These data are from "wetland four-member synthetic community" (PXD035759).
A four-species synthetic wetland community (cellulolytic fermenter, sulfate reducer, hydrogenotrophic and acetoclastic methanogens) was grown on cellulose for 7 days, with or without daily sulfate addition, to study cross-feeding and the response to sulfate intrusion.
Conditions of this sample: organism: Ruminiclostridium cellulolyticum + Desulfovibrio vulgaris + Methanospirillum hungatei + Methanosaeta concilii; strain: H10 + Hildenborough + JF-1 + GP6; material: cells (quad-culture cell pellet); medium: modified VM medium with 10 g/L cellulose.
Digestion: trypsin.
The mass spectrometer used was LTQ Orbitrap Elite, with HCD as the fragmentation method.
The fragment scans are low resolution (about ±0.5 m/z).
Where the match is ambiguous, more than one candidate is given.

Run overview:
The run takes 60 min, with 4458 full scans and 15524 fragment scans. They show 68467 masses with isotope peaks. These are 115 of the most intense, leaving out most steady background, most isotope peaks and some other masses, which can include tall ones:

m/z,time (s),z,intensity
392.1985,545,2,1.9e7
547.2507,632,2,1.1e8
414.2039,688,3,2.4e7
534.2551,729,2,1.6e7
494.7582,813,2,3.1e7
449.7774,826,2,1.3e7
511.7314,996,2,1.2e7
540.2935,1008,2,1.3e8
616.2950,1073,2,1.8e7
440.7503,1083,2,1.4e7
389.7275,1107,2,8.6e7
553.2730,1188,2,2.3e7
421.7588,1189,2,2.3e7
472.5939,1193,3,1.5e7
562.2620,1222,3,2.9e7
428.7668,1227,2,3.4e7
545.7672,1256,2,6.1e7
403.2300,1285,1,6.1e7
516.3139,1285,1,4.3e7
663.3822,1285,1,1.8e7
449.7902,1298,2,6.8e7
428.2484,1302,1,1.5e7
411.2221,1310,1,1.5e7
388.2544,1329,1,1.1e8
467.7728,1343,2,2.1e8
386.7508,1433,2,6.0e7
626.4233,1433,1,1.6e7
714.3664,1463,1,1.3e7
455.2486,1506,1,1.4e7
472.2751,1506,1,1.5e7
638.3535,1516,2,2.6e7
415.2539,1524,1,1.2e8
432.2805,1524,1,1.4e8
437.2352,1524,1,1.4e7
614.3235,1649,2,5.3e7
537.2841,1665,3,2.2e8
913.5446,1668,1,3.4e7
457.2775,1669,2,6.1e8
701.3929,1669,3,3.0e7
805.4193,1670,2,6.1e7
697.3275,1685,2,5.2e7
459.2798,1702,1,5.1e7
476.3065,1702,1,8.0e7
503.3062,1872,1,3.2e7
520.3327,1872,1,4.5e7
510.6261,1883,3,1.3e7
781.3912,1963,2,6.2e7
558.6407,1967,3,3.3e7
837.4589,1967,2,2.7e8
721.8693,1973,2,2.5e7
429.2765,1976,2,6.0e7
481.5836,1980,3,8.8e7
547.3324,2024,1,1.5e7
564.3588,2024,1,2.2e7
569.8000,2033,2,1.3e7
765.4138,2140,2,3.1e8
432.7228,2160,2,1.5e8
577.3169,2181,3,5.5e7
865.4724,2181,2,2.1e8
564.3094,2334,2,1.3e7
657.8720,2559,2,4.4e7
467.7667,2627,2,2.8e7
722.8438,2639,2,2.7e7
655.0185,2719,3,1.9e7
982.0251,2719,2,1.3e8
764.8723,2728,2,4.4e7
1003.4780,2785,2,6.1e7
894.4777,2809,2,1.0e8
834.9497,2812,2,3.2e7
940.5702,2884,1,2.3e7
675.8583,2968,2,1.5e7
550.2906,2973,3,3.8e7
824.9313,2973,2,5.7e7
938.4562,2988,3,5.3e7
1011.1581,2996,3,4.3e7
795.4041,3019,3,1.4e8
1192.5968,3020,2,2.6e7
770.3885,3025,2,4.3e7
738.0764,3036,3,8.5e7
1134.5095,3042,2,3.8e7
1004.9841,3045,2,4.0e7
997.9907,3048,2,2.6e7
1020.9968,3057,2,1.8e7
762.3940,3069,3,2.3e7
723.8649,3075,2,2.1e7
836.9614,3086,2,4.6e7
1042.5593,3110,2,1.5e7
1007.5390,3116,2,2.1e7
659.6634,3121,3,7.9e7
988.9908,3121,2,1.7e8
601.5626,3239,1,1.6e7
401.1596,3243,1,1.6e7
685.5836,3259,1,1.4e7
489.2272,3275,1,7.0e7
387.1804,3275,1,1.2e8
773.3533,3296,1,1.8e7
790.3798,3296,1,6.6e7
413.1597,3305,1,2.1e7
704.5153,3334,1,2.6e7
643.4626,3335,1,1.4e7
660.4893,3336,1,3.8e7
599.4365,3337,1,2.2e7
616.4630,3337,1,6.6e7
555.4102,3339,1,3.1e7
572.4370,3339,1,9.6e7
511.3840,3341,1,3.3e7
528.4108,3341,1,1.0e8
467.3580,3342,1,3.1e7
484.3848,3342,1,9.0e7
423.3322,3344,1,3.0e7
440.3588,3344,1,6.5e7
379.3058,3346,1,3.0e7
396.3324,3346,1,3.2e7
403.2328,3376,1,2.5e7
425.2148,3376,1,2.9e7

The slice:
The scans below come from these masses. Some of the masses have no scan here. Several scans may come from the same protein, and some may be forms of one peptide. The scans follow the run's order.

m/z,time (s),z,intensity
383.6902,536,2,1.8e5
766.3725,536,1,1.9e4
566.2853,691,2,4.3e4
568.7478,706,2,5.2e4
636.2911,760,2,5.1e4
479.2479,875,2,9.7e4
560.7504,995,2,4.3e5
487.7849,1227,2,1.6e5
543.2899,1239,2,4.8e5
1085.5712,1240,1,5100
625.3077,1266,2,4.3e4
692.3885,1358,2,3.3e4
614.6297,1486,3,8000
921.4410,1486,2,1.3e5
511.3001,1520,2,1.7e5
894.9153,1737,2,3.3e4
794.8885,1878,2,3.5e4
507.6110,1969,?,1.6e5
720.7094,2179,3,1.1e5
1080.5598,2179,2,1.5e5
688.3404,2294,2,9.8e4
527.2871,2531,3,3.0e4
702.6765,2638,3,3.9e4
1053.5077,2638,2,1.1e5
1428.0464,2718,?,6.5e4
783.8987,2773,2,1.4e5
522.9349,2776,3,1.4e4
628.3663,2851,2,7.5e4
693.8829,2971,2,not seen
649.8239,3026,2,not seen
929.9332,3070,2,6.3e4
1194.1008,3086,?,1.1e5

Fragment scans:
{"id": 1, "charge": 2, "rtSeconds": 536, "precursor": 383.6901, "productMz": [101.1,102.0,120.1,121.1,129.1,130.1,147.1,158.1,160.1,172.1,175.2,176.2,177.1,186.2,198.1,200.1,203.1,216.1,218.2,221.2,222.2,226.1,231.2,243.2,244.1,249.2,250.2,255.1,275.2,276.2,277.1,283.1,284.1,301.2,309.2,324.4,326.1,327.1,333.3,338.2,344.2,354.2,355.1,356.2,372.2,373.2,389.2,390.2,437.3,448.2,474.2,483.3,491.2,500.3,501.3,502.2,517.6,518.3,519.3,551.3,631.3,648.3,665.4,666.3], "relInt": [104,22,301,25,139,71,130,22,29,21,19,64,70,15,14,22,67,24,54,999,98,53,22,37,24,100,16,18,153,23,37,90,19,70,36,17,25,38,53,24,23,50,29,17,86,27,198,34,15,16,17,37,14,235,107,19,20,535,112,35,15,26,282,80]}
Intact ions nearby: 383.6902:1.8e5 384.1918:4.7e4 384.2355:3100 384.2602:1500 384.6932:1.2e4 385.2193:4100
Ranking:
1. TFENGAK | high, 99%
Assignments: a2 = 221.2, y5 = 518.3, immonium F = 120.1, y6 = 665.4, y5-H2O = 500.3, y4 = 389.2, y3 = 275.2, y1-H2O = 129.1, y1 = 147.1, y5 iso1 = 519.3, b2 = 249.2, y4-NH3 = 372.2, y6 iso1 = 666.3, y2 = 218.2, y4 iso1 = 390.2, y4-NH3 iso1 = 373.2, y6-NH3 = 648.3, y2-H2O = 200.1, b2-H2O = 231.2

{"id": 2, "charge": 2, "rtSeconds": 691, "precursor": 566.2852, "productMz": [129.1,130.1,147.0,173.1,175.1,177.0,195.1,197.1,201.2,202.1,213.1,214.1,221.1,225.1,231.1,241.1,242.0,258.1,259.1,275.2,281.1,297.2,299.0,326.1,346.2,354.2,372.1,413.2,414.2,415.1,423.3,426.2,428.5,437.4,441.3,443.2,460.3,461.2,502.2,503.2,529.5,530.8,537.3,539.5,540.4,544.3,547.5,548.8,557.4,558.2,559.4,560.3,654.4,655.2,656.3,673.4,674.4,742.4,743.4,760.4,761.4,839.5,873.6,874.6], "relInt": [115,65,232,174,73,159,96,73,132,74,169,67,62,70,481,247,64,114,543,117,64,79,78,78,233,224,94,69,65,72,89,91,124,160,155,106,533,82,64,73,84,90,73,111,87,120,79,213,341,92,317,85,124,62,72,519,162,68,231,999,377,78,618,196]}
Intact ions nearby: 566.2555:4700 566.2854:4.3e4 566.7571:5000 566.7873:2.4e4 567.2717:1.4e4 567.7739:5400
Ranking:
1. EEIAEKEQR | fairly high, 95%
Assignments: y6 = 760.4, y7 = 873.6, b2 = 259.1, a2 = 231.1, y6 iso1 = 761.4, prec-H2O++ = 557.4, b2-H2O = 241.1, y6-NH3 = 743.4, b3-H2O = 354.2, y7 iso1 = 874.6, y7++ = 437.4, b4 = 443.2, b3 = 372.1, y1 = 175.1, y6-H2O = 742.4

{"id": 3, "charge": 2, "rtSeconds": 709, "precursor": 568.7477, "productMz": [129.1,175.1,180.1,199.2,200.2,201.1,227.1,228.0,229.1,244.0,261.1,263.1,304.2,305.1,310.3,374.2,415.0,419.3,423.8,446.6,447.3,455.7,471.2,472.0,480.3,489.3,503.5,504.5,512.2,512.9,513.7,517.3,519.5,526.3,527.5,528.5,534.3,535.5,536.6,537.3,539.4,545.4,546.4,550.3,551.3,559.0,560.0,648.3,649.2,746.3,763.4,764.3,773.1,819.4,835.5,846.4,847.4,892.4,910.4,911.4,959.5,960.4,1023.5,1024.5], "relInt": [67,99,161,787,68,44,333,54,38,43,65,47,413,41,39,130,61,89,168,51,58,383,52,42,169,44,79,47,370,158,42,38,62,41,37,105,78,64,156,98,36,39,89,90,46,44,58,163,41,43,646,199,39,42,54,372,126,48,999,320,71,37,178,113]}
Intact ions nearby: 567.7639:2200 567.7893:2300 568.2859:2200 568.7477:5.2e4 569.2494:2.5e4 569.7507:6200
Ranking:
1. ILM[+15.9949]DNDDER | high, 99%
Assignments: y7 = 910.4, a2 = 199.2, y6 = 763.4, y2 = 304.2, y7++ = 455.7, y8++ = 512.2, b2 = 227.1, y7 iso1 = 911.4, y6 iso1 = 764.3, y8 = 1023.5, y5 = 648.3, b3 = 374.2, y8 iso1 = 1024.5, y1 = 175.1, y3 = 419.3, y4 = 534.3, b4-H2O = 471.2, y7-H2O = 892.4, b4 = 489.3, y6-NH3 = 746.3, y5 iso1 = 649.2, y4-NH3 = 517.3

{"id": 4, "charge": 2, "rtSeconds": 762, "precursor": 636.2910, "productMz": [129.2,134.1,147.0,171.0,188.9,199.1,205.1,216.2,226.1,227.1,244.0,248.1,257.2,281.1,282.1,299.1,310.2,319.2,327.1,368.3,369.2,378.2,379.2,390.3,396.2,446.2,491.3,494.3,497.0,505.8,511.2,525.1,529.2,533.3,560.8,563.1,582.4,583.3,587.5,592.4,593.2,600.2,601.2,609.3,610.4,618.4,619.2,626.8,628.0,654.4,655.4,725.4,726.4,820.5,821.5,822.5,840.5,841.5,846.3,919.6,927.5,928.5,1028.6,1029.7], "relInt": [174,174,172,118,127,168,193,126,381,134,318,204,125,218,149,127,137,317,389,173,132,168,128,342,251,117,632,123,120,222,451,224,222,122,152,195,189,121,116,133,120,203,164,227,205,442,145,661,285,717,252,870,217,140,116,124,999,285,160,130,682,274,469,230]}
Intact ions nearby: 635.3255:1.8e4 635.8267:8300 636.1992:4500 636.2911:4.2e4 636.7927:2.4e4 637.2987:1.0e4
Ranking:
1. ENTSDAYTAATK | high, 99%
Assignments: y8 = 840.5, y7 = 725.4, y6 = 654.4, y9 = 927.5, prec-H2O++ = 626.8, y5 = 491.3, y10 = 1028.6, b6 = 618.4, b3-H2O = 327.1, b2-H2O = 226.1, y4 = 390.3, b2 = 244.0, y3 = 319.2, y8 iso1 = 841.5, y9 iso1 = 928.5, y6 iso1 = 655.4, y10 iso1 = 1029.7, b5-H2O = 529.2, y7 iso1 = 726.4, y2 = 248.1, b6-H2O = 600.2, y1-H2O = 129.2, b6 iso1 = 619.2, a2 = 216.2, y8-H2O = 822.5

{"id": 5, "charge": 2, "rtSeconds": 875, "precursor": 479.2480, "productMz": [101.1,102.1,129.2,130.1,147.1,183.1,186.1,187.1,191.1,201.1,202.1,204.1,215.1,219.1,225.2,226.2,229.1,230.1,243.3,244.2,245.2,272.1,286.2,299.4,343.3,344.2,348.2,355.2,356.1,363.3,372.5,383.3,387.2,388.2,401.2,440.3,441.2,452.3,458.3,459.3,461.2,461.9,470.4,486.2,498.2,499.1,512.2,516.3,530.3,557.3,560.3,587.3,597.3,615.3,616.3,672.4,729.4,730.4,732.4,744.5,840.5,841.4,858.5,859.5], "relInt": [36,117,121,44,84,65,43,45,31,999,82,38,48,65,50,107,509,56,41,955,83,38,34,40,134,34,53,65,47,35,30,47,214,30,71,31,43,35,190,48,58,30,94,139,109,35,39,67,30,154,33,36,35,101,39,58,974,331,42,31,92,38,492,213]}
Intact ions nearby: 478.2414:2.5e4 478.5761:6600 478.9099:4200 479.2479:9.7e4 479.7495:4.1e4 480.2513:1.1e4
Ranking:
1. EVPDEGAIK | fairly high, 90%
2. VEPDEGAIK | very low, 5%
Assignments, taking the likeliest candidate: a2 = 201.1, y7 = 729.4, b2 = 229.1, y7 iso1 = 730.4, y1-H2O = 129.2, a1 = 102.1, y6-NH3 = 615.3, prec-H2O++ = 470.4, y1 = 147.1, b4 = 441.2, y2-NH3 = 243.3, y6-NH3 iso1 = 616.3

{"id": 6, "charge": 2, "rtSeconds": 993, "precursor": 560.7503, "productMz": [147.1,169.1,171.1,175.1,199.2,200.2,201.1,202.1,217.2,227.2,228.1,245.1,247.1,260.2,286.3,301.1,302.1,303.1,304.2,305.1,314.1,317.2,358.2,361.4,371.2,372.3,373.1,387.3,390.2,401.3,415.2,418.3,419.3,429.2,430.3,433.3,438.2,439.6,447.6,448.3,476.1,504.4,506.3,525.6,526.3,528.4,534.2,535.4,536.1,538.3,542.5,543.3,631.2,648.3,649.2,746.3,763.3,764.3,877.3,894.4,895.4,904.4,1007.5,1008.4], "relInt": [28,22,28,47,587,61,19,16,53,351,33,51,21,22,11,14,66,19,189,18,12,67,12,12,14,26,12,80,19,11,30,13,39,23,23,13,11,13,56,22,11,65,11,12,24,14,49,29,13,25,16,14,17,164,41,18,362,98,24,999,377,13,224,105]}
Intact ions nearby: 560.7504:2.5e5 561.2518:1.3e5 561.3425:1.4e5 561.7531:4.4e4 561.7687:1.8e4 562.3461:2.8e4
Compared with scan 3, the neutral mass is about 15.99 Da lighter. The peaks in common include that scan's b2, y1, y2, y3, y4, y5 and y6. Shifted by that mass, divided by the ion's charge: scan 3's y7 to 894.4, y8 to 1007.5, y8++ to 504.4.
Ranking:
1. ILMDNDDER | high, 99%
Assignments: y7 = 894.4, a2 = 199.2, y7 iso1 = 895.4, y6 = 763.3, b2 = 227.2, y8 = 1007.5, y2 = 304.2, y5 = 648.3, y8 iso1 = 1008.4, y6 iso1 = 764.3, y8++ = 504.4, y4 = 534.2, y1 = 175.1, y5 iso1 = 649.2, y3 = 419.3, y7-NH3 = 877.3

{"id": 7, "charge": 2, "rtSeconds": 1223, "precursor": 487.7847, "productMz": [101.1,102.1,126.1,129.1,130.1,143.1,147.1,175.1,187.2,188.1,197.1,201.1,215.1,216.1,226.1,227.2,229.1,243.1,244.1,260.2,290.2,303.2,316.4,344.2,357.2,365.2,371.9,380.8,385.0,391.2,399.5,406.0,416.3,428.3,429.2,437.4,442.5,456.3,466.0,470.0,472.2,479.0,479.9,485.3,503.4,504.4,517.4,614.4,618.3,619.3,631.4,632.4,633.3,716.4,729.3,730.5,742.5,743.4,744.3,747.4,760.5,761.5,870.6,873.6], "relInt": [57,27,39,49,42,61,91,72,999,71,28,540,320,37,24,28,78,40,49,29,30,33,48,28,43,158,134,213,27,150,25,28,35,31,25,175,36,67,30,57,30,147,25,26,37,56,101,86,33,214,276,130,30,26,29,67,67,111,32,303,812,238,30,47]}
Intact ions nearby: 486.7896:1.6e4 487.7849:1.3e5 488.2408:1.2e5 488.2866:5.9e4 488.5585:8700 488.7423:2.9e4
Ranking:
1. TLENTIRK | high, 99%
Assignments: a2 = 187.2, y6 = 760.5, b2 = 215.1, y5 = 631.4, y6 iso1 = 761.5, y6++ = 380.8, y7++ = 437.4, prec-H2O++ = 479.0, y6-H2O++ = 371.9, y5 iso1 = 632.4, y6-NH3 = 743.4, y4 = 517.4, y1 = 147.1, y5-NH3 = 614.4, y6-H2O = 742.5, y1-H2O = 129.1, y7 = 873.6, y3 = 416.3, y2 = 303.2, y6-NH3 iso1 = 744.3, b2-H2O = 197.1, b3 = 344.2

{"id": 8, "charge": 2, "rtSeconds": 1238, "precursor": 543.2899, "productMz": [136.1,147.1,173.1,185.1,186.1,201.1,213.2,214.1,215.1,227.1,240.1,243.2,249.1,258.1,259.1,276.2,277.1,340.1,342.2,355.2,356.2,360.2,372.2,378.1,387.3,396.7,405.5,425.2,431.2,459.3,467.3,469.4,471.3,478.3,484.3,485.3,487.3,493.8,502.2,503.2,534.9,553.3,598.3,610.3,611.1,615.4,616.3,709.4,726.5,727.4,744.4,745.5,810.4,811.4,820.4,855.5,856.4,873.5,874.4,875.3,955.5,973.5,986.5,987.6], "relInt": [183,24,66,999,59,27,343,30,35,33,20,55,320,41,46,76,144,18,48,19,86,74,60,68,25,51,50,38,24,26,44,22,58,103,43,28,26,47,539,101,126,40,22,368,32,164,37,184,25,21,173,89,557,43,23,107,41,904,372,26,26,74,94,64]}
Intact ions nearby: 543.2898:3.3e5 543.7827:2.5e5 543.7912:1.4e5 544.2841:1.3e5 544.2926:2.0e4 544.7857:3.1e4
Ranking:
1. VIEELPEEK | high, 99%
Assignments: a2 = 185.1, y7 = 873.5, b7 = 810.4, y4 = 502.2, y7 iso1 = 874.4, b2 = 213.2, y6 = 744.4, y5 = 615.4, y7-H2O = 855.5, y4 iso1 = 503.2, y8 = 986.5, y6 iso1 = 745.5, y2 = 276.2, y8 iso1 = 987.6, b4 = 471.3, b3 = 342.2, y8++ = 493.8, y2-NH3 = 259.1, y4-H2O = 484.3, b7 iso1 = 811.4, y2-H2O = 258.1, y5 iso1 = 616.3, y3-H2O = 387.3, y1 = 147.1, y5-NH3 = 598.3

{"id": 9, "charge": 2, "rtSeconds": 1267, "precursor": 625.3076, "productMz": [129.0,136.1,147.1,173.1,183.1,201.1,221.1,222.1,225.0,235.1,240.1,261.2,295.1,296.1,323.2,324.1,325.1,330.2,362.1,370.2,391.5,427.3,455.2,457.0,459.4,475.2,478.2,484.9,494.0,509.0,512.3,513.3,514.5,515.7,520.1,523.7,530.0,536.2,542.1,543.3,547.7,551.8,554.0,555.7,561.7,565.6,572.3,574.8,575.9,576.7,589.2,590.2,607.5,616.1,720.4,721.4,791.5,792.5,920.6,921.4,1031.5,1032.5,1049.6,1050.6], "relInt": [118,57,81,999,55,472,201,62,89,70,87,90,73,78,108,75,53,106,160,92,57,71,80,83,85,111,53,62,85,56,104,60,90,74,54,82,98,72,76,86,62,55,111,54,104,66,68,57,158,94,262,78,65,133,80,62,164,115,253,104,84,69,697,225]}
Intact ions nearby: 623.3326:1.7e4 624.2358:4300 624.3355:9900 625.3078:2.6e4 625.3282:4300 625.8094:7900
Ranking:
1. TVEEAMNITNK | high, 99%
Assignments: a2 = 173.1, y9 = 1049.6, b2 = 201.1, y5 = 589.2, y8 = 920.6, y9 iso1 = 1050.6, y7 = 791.5, y3 = 362.1, prec-H2O++ = 616.1, y1-H2O = 129.0, y4 = 475.2, b3 = 330.2, y8 iso1 = 921.4, b5-H2O = 512.3, y2 = 261.2, y9-H2O = 1031.5, y1 = 147.1, y6 = 720.4, y5 iso1 = 590.2, y5++ = 295.1, y5-NH3 = 572.3, y10++ = 574.8, b2-H2O = 183.1

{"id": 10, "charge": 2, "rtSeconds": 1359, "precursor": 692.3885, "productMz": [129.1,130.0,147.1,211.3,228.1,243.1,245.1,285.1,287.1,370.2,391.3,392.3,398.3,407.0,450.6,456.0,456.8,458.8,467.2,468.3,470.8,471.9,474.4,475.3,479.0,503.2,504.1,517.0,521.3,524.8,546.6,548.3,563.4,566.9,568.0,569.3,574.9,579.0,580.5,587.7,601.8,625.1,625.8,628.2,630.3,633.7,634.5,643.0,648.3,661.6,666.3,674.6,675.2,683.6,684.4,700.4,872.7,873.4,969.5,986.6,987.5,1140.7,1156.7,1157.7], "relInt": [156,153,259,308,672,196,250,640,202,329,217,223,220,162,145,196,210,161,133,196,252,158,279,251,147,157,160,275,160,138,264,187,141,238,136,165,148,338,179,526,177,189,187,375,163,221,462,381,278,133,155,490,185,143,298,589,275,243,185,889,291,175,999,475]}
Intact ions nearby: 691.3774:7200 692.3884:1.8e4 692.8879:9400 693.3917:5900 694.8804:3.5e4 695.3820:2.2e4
Ranking:
1. VQGLNGDIGNLRK | high, 99%
Assignments: y11 = 1156.7, y9 = 986.6, b2 = 228.1, b3 = 285.1, y6 = 700.4, y5 = 587.7, y11 iso1 = 1157.7, y12++ = 643.0, y11++ = 579.0, a4 = 370.2, b2-NH3 = 211.3, b7 = 684.4, y9 iso1 = 987.5, y8 = 872.7, y1 = 147.1, b4 = 398.3, b6 = 569.3, b7-H2O = 666.3, prec-H2O++ = 683.6

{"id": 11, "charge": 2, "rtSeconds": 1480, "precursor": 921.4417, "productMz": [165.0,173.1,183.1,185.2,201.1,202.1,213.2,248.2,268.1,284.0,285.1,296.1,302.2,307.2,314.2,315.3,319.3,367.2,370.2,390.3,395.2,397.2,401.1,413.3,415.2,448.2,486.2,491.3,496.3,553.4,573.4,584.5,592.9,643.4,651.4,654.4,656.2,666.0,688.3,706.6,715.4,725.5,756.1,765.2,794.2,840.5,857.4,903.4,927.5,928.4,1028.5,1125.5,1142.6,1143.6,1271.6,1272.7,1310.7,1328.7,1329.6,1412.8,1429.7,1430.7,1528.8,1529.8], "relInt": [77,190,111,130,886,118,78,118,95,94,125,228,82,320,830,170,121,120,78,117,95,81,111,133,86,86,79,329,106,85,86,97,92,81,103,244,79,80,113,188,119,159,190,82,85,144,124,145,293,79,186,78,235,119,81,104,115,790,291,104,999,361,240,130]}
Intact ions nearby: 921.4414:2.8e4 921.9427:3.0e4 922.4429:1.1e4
Relative to scan 4, this peptide measures about 570.30 Da heavier. Shared peaks include that scan's y3, y4, y5, y6, y7, y8, y9 and y10.
Ranking:
1. EAIVTGENTSDAYTAATK | high, 99%
Assignments: y14 = 1429.7, b2 = 201.1, b3 = 314.2, y13 = 1328.7, y14 iso1 = 1430.7, y5 = 491.3, y9 = 927.5, y13 iso1 = 1329.6, y6 = 654.4, y15 = 1528.8, y11 = 1142.6, b3-H2O = 296.1, y15-H2O++ = 756.1, a2 = 173.1, y10 = 1028.5, y7 = 725.5, y8 = 840.5, b4 = 413.3, y15 iso1 = 1529.8, y17++ = 857.4, y3 = 319.3, y14++ = 715.4, y11 iso1 = 1143.6, y2 = 248.2, y4 = 390.3, y13-H2O = 1310.7, b2-H2O = 183.1, b5-H2O = 496.3, b4-H2O = 395.2, b6-H2O = 553.4, y3-NH3 = 302.2, y15++ = 765.2, y12 = 1271.6, y9 iso1 = 928.4, a5 = 486.2, y11-NH3 = 1125.5

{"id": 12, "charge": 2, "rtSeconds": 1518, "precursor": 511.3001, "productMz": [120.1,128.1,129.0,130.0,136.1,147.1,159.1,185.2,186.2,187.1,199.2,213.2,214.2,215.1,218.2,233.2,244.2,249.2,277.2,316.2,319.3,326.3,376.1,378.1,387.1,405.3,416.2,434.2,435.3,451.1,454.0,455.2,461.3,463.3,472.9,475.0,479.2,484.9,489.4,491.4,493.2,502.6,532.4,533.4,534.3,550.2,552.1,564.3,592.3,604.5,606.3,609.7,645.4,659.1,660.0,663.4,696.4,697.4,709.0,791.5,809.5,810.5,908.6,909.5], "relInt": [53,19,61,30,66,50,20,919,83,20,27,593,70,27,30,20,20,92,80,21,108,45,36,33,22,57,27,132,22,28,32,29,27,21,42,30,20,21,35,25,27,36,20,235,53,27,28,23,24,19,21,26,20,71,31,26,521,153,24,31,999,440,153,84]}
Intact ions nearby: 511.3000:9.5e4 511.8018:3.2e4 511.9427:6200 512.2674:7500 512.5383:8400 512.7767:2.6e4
Ranking:
1. IVIYVDTAK | high, 99%
Assignments: y7 = 809.5, a2 = 185.2, b2 = 213.2, y6 = 696.4, y7 iso1 = 810.5, y5 = 533.4, y6 iso1 = 697.4, y8 = 908.6, y4 = 434.2, y3 = 319.3, y8 iso1 = 909.5, immonium Y = 136.1, y7++ = 405.3, y5 iso1 = 534.3, y1 = 147.1, b3 = 326.3, b4 = 489.4, y7-H2O = 791.5, y2 = 218.2, y4-H2O = 416.2, y4 iso1 = 435.3

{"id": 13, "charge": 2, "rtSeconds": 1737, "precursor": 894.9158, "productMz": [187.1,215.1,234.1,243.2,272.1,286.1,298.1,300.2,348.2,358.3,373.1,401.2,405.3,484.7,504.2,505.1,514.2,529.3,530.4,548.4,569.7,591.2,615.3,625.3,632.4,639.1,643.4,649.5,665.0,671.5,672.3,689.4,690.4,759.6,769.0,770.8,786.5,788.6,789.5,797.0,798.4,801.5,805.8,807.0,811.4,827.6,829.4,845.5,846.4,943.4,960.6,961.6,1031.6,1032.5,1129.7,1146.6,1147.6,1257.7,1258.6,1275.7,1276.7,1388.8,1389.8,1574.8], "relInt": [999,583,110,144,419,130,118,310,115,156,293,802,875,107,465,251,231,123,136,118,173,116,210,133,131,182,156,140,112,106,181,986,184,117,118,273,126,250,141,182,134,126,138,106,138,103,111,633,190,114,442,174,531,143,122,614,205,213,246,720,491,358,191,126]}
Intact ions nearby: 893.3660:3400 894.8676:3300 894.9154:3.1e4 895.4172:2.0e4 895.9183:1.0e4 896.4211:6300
Ranking:
1. N[+0.9840]VGEIEDADGVGQVGNSK | high, 98%
Assignments: a2 = 187.1, y7 = 689.4, y4 = 405.3, b4 = 401.2, y13 = 1275.7, y9 = 845.5, y12 = 1146.6, b2 = 215.1, y11 = 1031.6, y13 iso1 = 1276.7, y5 = 504.2, y10 = 960.6, b3 = 272.1, y14 = 1388.8, y8 = 788.6, b5 = 514.2, y13-H2O or a13 = 1257.7, a6 or y6-NH3 = 615.3, y12 iso1 = 1147.6, y14 iso1 = 1389.8, y9 iso1 = 846.4, y7 iso1 = 690.4, y7-NH3 = 672.3, y10 iso1 = 961.6, b6 = 643.4, y11 iso1 = 1032.5, y8 iso1 = 789.5, b8-H2O = 811.4, b6-H2O = 625.3, y6 = 632.4, a8 = 801.5, y16 = 1574.8, y15++ = 759.6, y3 = 348.2, b8 = 829.4, y2 = 234.1

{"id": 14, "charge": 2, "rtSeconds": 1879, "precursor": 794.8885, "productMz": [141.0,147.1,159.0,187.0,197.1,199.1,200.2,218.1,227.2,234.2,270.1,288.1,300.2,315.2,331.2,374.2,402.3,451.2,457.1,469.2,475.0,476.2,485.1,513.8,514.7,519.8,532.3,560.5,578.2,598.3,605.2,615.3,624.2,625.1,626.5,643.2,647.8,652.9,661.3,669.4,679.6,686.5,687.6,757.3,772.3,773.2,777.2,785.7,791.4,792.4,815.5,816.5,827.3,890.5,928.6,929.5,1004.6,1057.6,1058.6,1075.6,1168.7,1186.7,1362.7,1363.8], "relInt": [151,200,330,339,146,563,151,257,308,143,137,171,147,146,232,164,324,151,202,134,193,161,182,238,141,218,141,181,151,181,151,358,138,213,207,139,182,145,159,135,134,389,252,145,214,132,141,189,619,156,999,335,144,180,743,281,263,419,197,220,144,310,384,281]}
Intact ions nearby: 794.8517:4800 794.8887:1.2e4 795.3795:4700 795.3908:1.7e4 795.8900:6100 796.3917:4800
Ranking:
1. GETDEEIEANVALAK | high, 99%
Assignments: y8 = 815.5, y9 = 928.6, y10 = 1057.6, y7 = 686.5, y6 = 615.3, b2 = 187.0, y8 iso1 = 816.5, a2 = 159.0, y4 = 402.3, y11 = 1186.7, y9 iso1 = 929.5, y2 = 218.1, y3 = 331.2, y1 = 147.1, y10 iso1 = 1058.6, prec-H2O++ = 785.7, b3 = 288.1, b6 = 661.3, b5 = 532.3, b6-H2O = 643.2, b3-H2O = 270.1, y7-NH3 = 669.4

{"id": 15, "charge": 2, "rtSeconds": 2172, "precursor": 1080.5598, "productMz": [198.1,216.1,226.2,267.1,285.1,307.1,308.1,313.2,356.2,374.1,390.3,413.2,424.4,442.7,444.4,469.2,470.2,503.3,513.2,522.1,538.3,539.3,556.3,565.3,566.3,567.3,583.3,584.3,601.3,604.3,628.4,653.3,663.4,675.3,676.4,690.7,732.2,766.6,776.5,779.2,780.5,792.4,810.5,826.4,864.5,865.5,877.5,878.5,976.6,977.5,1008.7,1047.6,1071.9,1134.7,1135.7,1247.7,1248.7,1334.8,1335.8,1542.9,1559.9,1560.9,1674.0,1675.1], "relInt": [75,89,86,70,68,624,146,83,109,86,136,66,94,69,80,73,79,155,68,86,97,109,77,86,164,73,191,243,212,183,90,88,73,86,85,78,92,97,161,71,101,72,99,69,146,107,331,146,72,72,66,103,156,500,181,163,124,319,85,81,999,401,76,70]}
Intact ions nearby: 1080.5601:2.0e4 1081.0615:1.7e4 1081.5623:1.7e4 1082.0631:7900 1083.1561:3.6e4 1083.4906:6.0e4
Ranking:
1. IGTNTNPQSISAVTTATLNEK | high, 99%
Assignments: y15 = 1559.9, y11 = 1134.7, y15 iso1 = 1560.9, y8 = 877.5, y13 = 1334.8, b6-NH3 = 584.3, b6 = 601.3, b6-H2O = 583.3, y5 = 604.3, y11 iso1 = 1135.7, y12 = 1247.7, y7 = 776.5, prec-H2O++ = 1071.9, y4 = 503.3, y8 iso1 = 878.5, y3 = 390.3, y12 iso1 = 1248.7, y10 = 1047.6, y15++ = 780.5, y14++ = 732.2, y6 = 675.3, y13 iso1 = 1335.8, y15-NH3 = 1542.9, b5-NH3 = 470.2, y16 = 1674.0, b5-H2O = 469.2, y9 = 976.6, y16 iso1 = 1675.1, b8 = 826.4, b10-H2O = 1008.7

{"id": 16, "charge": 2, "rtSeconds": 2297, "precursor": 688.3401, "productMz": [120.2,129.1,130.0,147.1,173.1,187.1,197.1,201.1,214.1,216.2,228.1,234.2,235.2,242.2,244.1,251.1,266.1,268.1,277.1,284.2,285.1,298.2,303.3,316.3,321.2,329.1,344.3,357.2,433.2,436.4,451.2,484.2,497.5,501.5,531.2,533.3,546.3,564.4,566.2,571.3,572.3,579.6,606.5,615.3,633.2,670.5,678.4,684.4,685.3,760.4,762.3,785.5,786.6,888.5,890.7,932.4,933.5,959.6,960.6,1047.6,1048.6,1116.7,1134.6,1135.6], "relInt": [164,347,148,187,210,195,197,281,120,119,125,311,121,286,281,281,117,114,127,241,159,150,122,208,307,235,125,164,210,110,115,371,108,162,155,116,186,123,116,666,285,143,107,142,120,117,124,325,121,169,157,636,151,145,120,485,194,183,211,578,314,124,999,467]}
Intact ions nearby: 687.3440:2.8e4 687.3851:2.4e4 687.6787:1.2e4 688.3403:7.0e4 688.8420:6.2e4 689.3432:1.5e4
Ranking:
1. GALSDFTISYSSK | high, 99%
Assignments: y10 = 1134.6, y5 = 571.3, y7 = 785.5, y9 = 1047.6, y8 = 932.4, y10 iso1 = 1135.6, y4 = 484.2, b2 = 129.1, y6 = 684.4, y9 iso1 = 1048.6, y2 = 234.2, y3 = 321.2, b3 = 242.2, y5 iso1 = 572.3, b4 = 329.1, y8 iso1 = 933.5, y1 = 147.1, immonium F = 120.2, y7 iso1 = 786.6, y6 iso1 = 685.3, a3 = 214.1, y2-H2O = 216.2

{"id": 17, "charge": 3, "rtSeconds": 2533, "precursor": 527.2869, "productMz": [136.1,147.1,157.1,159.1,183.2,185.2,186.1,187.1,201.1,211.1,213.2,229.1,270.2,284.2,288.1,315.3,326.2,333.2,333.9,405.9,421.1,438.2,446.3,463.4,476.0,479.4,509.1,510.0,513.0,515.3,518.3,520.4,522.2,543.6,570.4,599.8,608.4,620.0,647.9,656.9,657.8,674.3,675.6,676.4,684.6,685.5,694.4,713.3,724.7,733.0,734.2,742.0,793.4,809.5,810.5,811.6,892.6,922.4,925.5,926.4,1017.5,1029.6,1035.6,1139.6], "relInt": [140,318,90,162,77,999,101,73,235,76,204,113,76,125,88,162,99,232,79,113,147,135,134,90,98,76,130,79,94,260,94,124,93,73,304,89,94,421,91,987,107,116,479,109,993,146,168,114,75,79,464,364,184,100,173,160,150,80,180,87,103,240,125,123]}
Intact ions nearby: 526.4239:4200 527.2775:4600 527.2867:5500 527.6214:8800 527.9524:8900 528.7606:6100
Ranking:
1. LVEVDVNHDILWK | high, 99%
Assignments: a2 = 185.2, y11++ = 684.6, y12++ = 734.2, y10++ = 620.0, y1 = 147.1, y9++ = 570.4, y2 = 333.2, b2 = 213.2, y6-H2O = 793.4, y7 = 925.5, immonium W = 159.1, y3 = 446.3, y9 = 1139.6, y5 = 674.3, y8++ = 513.0, y7++ = 463.4, y7 iso1 = 926.4

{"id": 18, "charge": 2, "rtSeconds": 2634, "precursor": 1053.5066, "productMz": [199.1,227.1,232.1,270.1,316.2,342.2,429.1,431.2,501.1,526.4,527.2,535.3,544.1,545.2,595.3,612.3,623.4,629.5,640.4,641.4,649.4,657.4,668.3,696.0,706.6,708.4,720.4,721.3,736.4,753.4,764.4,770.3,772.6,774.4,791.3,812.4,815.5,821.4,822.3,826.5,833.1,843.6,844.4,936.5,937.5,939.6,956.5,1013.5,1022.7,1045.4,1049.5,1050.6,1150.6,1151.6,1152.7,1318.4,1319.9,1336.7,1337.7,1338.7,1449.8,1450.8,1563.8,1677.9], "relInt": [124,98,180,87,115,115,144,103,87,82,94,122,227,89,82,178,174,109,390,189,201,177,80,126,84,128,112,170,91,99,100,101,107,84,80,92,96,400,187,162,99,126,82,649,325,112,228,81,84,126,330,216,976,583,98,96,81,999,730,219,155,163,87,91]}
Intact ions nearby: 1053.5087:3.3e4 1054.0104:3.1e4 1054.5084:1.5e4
Ranking:
1. ILDSNNLWTIDTANSSEGR | high, 99%
Assignments: y12 = 1336.7, y11 = 1150.6, y12 iso1 = 1337.7, y9 = 936.5, y11 iso1 = 1151.6, y8 = 821.4, b6-NH3 = 640.4, y10 = 1049.5, y9 iso1 = 937.5, b8 = 956.5, y10 iso1 = 1050.6, y6 = 649.4, b6-NH3 iso1 = 641.4, y8 iso1 = 822.3, y2 = 232.1, b6 = 657.4, y13 iso1 = 1450.8, y13 = 1449.8, a2 = 199.1, y5 = 535.3, b3 = 342.2, y7 = 720.4, b8-NH3 = 939.6, y4-NH3 = 431.2, b7 = 770.3, b7-NH3 = 753.4, b2 = 227.1, y15 = 1677.9, y14 = 1563.8, b5-NH3 = 526.4

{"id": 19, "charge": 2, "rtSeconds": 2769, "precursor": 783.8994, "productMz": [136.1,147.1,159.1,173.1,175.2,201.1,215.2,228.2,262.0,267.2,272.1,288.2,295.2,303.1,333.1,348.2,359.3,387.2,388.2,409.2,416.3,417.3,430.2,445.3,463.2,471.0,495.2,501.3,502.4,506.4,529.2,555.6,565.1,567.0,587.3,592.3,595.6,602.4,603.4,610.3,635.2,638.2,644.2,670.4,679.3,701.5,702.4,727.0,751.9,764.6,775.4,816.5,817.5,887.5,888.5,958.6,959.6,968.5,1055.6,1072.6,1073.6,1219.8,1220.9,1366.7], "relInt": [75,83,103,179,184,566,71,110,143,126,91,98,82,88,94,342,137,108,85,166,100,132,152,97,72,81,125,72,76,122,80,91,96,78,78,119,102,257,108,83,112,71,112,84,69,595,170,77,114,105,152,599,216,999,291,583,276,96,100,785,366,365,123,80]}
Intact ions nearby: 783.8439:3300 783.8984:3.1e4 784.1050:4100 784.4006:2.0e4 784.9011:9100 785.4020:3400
Ranking:
1. AEFFNAADVTAAAIR | high, 99%
Assignments: y9 = 887.5, y11 = 1072.6, y8 = 816.5, y7 = 701.5, y10 = 958.6, b2 = 201.1, y11 iso1 = 1073.6, y12 = 1219.8, b3 = 348.2, y9 iso1 = 888.5, y10 iso1 = 959.6, y6 = 602.4, y8 iso1 = 817.5, y1 = 175.2, a2 = 173.1, y7 iso1 = 702.4, y4 = 430.2, y3 = 359.3, b4 = 495.2, y12 iso1 = 1220.9, b5-NH3 = 592.3, y6 iso1 = 603.4, y2 = 288.2, y12++ = 610.3, y13 = 1366.7, y5 = 501.3

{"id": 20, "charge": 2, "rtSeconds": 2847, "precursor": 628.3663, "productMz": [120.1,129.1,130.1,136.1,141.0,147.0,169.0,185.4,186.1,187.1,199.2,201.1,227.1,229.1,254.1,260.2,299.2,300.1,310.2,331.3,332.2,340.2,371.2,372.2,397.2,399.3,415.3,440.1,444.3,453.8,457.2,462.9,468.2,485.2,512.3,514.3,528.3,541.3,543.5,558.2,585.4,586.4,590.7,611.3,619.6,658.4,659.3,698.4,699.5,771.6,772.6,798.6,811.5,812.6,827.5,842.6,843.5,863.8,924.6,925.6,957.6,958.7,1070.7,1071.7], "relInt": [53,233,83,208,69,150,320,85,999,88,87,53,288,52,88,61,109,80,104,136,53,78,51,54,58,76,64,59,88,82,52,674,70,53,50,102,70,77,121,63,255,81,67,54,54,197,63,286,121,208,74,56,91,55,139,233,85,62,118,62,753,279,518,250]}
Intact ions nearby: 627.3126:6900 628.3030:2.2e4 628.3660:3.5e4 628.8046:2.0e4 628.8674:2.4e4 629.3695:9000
Ranking:
1. GQIDALDVIALK | high, 99%
Assignments: b2 = 186.1, y9 = 957.6, y10 = 1070.7, b2-NH3 = 169.0, y9 iso1 = 958.7, y10 iso1 = 1071.7, y8 = 842.6, y1-H2O = 129.1, y7 = 771.6, y6 = 658.4, y1 = 147.0, y3 = 331.3, y5 = 543.5, b3 = 299.2, y4 = 444.3, y8 iso1 = 843.5, y7 iso1 = 772.6, b5-NH3 = 468.2, y6 iso1 = 659.3, b9 = 925.6, y2 = 260.2, b4-NH3 = 397.2, prec-H2O++ = 619.6, b5 = 485.2, a5 = 457.2

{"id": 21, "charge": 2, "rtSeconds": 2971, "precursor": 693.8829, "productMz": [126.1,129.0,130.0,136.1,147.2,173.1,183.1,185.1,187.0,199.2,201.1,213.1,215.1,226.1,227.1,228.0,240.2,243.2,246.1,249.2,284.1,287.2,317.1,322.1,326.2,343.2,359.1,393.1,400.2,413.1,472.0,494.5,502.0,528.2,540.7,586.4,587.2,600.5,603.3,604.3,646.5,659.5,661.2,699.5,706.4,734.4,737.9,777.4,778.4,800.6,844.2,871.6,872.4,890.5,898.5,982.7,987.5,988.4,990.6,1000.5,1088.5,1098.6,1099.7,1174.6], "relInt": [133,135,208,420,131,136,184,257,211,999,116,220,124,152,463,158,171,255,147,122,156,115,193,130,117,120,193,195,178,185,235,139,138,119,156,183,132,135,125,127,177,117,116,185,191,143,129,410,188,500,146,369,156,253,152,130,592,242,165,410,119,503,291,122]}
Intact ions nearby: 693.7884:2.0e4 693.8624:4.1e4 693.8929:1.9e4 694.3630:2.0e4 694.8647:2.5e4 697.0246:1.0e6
Ranking:
1. GSLEEATINLLAR | high, 99%
Assignments: y7 = 800.6, y9 = 1000.5, y8 = 871.6, y3 or a4 = 359.1, y6 = 699.5, y5 = 586.4, b3-H2O = 240.2, y8 iso1 = 872.4, b9-NH3 = 898.5, y2 = 246.1

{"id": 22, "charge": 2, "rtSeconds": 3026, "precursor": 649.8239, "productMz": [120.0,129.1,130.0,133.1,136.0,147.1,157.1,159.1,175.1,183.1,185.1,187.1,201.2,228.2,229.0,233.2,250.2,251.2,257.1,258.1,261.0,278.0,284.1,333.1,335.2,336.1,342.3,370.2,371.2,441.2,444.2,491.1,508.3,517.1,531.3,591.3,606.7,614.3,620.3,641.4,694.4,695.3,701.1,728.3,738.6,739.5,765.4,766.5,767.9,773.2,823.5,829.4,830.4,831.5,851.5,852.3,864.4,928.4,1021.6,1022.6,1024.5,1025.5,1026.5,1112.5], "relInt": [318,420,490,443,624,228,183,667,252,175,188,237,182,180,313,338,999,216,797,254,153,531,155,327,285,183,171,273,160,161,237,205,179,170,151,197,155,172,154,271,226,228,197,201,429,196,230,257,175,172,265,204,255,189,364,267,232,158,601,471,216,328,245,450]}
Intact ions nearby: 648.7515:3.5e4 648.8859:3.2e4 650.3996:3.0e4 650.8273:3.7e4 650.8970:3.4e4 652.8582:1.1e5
Ranking:
1. NYGILFEEWK | high, 99%
Assignments: a2 = 250.2, immonium W = 159.1, immonium Y = 136.0, y8 = 1021.6, b2 = 278.0, y8 iso1 = 1022.6, y5 = 738.6, y1-H2O = 129.1, y6 = 851.5, y2 = 333.1, immonium F = 120.0, b3 = 335.2, y3-H2O = 444.2, y1 = 147.1, y4 = 591.3, y5 iso1 = 739.5, b2-NH3 = 261.0

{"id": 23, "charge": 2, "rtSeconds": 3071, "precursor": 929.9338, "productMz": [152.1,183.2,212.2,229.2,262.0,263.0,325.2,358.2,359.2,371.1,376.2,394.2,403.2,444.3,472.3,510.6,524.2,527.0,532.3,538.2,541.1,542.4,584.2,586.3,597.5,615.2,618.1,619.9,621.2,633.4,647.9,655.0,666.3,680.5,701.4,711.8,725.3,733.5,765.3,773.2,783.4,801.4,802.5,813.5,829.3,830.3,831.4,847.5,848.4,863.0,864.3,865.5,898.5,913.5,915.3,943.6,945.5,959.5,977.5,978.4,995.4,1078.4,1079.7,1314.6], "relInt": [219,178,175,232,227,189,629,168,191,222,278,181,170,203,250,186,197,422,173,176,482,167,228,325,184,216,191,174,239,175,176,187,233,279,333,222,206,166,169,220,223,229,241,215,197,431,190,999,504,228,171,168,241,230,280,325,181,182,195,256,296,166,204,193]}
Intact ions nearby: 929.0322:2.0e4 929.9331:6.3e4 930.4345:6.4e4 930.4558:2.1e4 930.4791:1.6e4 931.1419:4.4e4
Ranking: no peptide assigned

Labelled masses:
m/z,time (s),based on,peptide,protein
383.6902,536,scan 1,TFENGAK,HTH OST-type domain-containing protein (B8I7S9)
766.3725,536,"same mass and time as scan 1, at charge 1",TFENGAK,HTH OST-type domain-containing protein (B8I7S9)
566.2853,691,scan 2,EEIAEKEQR,HTH OST-type domain-containing protein (B8I7S9)
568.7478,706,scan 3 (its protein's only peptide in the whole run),ILM[+15.9949]DNDDER,S-layer-related duplication domain protein (F4BZQ7) (rests on one peptide)
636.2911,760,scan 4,ENTSDAYTAATK,rpsT
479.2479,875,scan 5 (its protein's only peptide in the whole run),EVPDEGAIK,telA (rests on one peptide)
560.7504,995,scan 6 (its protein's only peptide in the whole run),ILMDNDDER,S-layer-related duplication domain protein (F4BZQ7) (rests on one peptide)
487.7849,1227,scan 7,TLENTIRK,rpsT
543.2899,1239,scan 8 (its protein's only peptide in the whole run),VIEELPEEK,FAD dependent oxidoreductase (B8I0I5) (rests on one peptide)
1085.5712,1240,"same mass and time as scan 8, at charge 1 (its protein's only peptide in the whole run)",VIEELPEEK,FAD dependent oxidoreductase (B8I0I5) (rests on one peptide)
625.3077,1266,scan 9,TVEEAMNITNK,FeS cluster assembly scaffold protein NifU (B8I3D6)
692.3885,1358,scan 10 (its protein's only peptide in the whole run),VQGLNGDIGNLRK,Uncharacterized protein (Q72DS8) (rests on one peptide)
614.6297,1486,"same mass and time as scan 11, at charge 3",EAIVTGENTSDAYTAATK,rpsT
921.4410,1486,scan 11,EAIVTGENTSDAYTAATK,rpsT
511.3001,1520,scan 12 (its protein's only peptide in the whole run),IVIYVDTAK,Uncharacterized protein (B8I457) (rests on one peptide)
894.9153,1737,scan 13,N[+0.9840]VGEIEDADGVGQVGNSK,FeS cluster assembly scaffold protein NifU (B8I3D6)
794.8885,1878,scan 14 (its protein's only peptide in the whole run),GETDEEIEANVALAK,Universal stress protein (F4BSY2) (rests on one peptide)
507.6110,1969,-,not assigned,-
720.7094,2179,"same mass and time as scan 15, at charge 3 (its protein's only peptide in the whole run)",IGTNTNPQSISAVTTATLNEK,serine-type D-Ala-D-Ala carboxypeptidase (B8I6L0) (rests on one peptide)
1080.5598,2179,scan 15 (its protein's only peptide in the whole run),IGTNTNPQSISAVTTATLNEK,serine-type D-Ala-D-Ala carboxypeptidase (B8I6L0) (rests on one peptide)
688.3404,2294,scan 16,GALSDFTISYSSK,Uncharacterized protein (B8I1X4)
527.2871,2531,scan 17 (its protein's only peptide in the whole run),LVEVDVNHDILWK,Nucleotidyltransferase family protein (B8I678) (rests on one peptide)
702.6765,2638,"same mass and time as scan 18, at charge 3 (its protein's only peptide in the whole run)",ILDSNNLWTIDTANSSEGR,Amidohydrolase 2 (B8I6N7) (rests on one peptide)
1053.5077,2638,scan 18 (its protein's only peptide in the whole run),ILDSNNLWTIDTANSSEGR,Amidohydrolase 2 (B8I6N7) (rests on one peptide)
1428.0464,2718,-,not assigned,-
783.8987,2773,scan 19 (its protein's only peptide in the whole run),AEFFNAADVTAAAIR,Rubrerythrin diiron-binding domain-containing protein (Q729F3) (rests on one peptide)
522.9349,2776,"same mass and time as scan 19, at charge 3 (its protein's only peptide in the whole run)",AEFFNAADVTAAAIR,Rubrerythrin diiron-binding domain-containing protein (Q729F3) (rests on one peptide)
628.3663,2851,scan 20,GQIDALDVIALK,cellulase (B8I5D7)
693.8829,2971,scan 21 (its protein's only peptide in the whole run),GSLEEATINLLAR,hisG (rests on one peptide)
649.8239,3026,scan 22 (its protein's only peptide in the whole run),NYGILFEEWK,GCN5-related N-acetyltransferase (B8I8X0) (rests on one peptide)
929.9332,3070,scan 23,not assigned,-
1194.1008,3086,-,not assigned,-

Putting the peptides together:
- Scans 1 and 2: 2 peptides of HTH OST-type domain-containing protein (Ccel_0707, B8I7S9). These scans cover residues 153-159 and 161-169 of its 258 residues.
- Scans 4, 7 and 11: 3 peptides of Small ribosomal subunit protein bS20 (rpsT, B8I3I4). These scans cover residues 18-25 and 37-54 of its 85 residues.
- Scans 9 and 13: 2 peptides of FeS cluster assembly scaffold protein NifU (Ccel_1931, B8I3D6). These scans cover residues 15-32 and 76-86 of its 153 residues.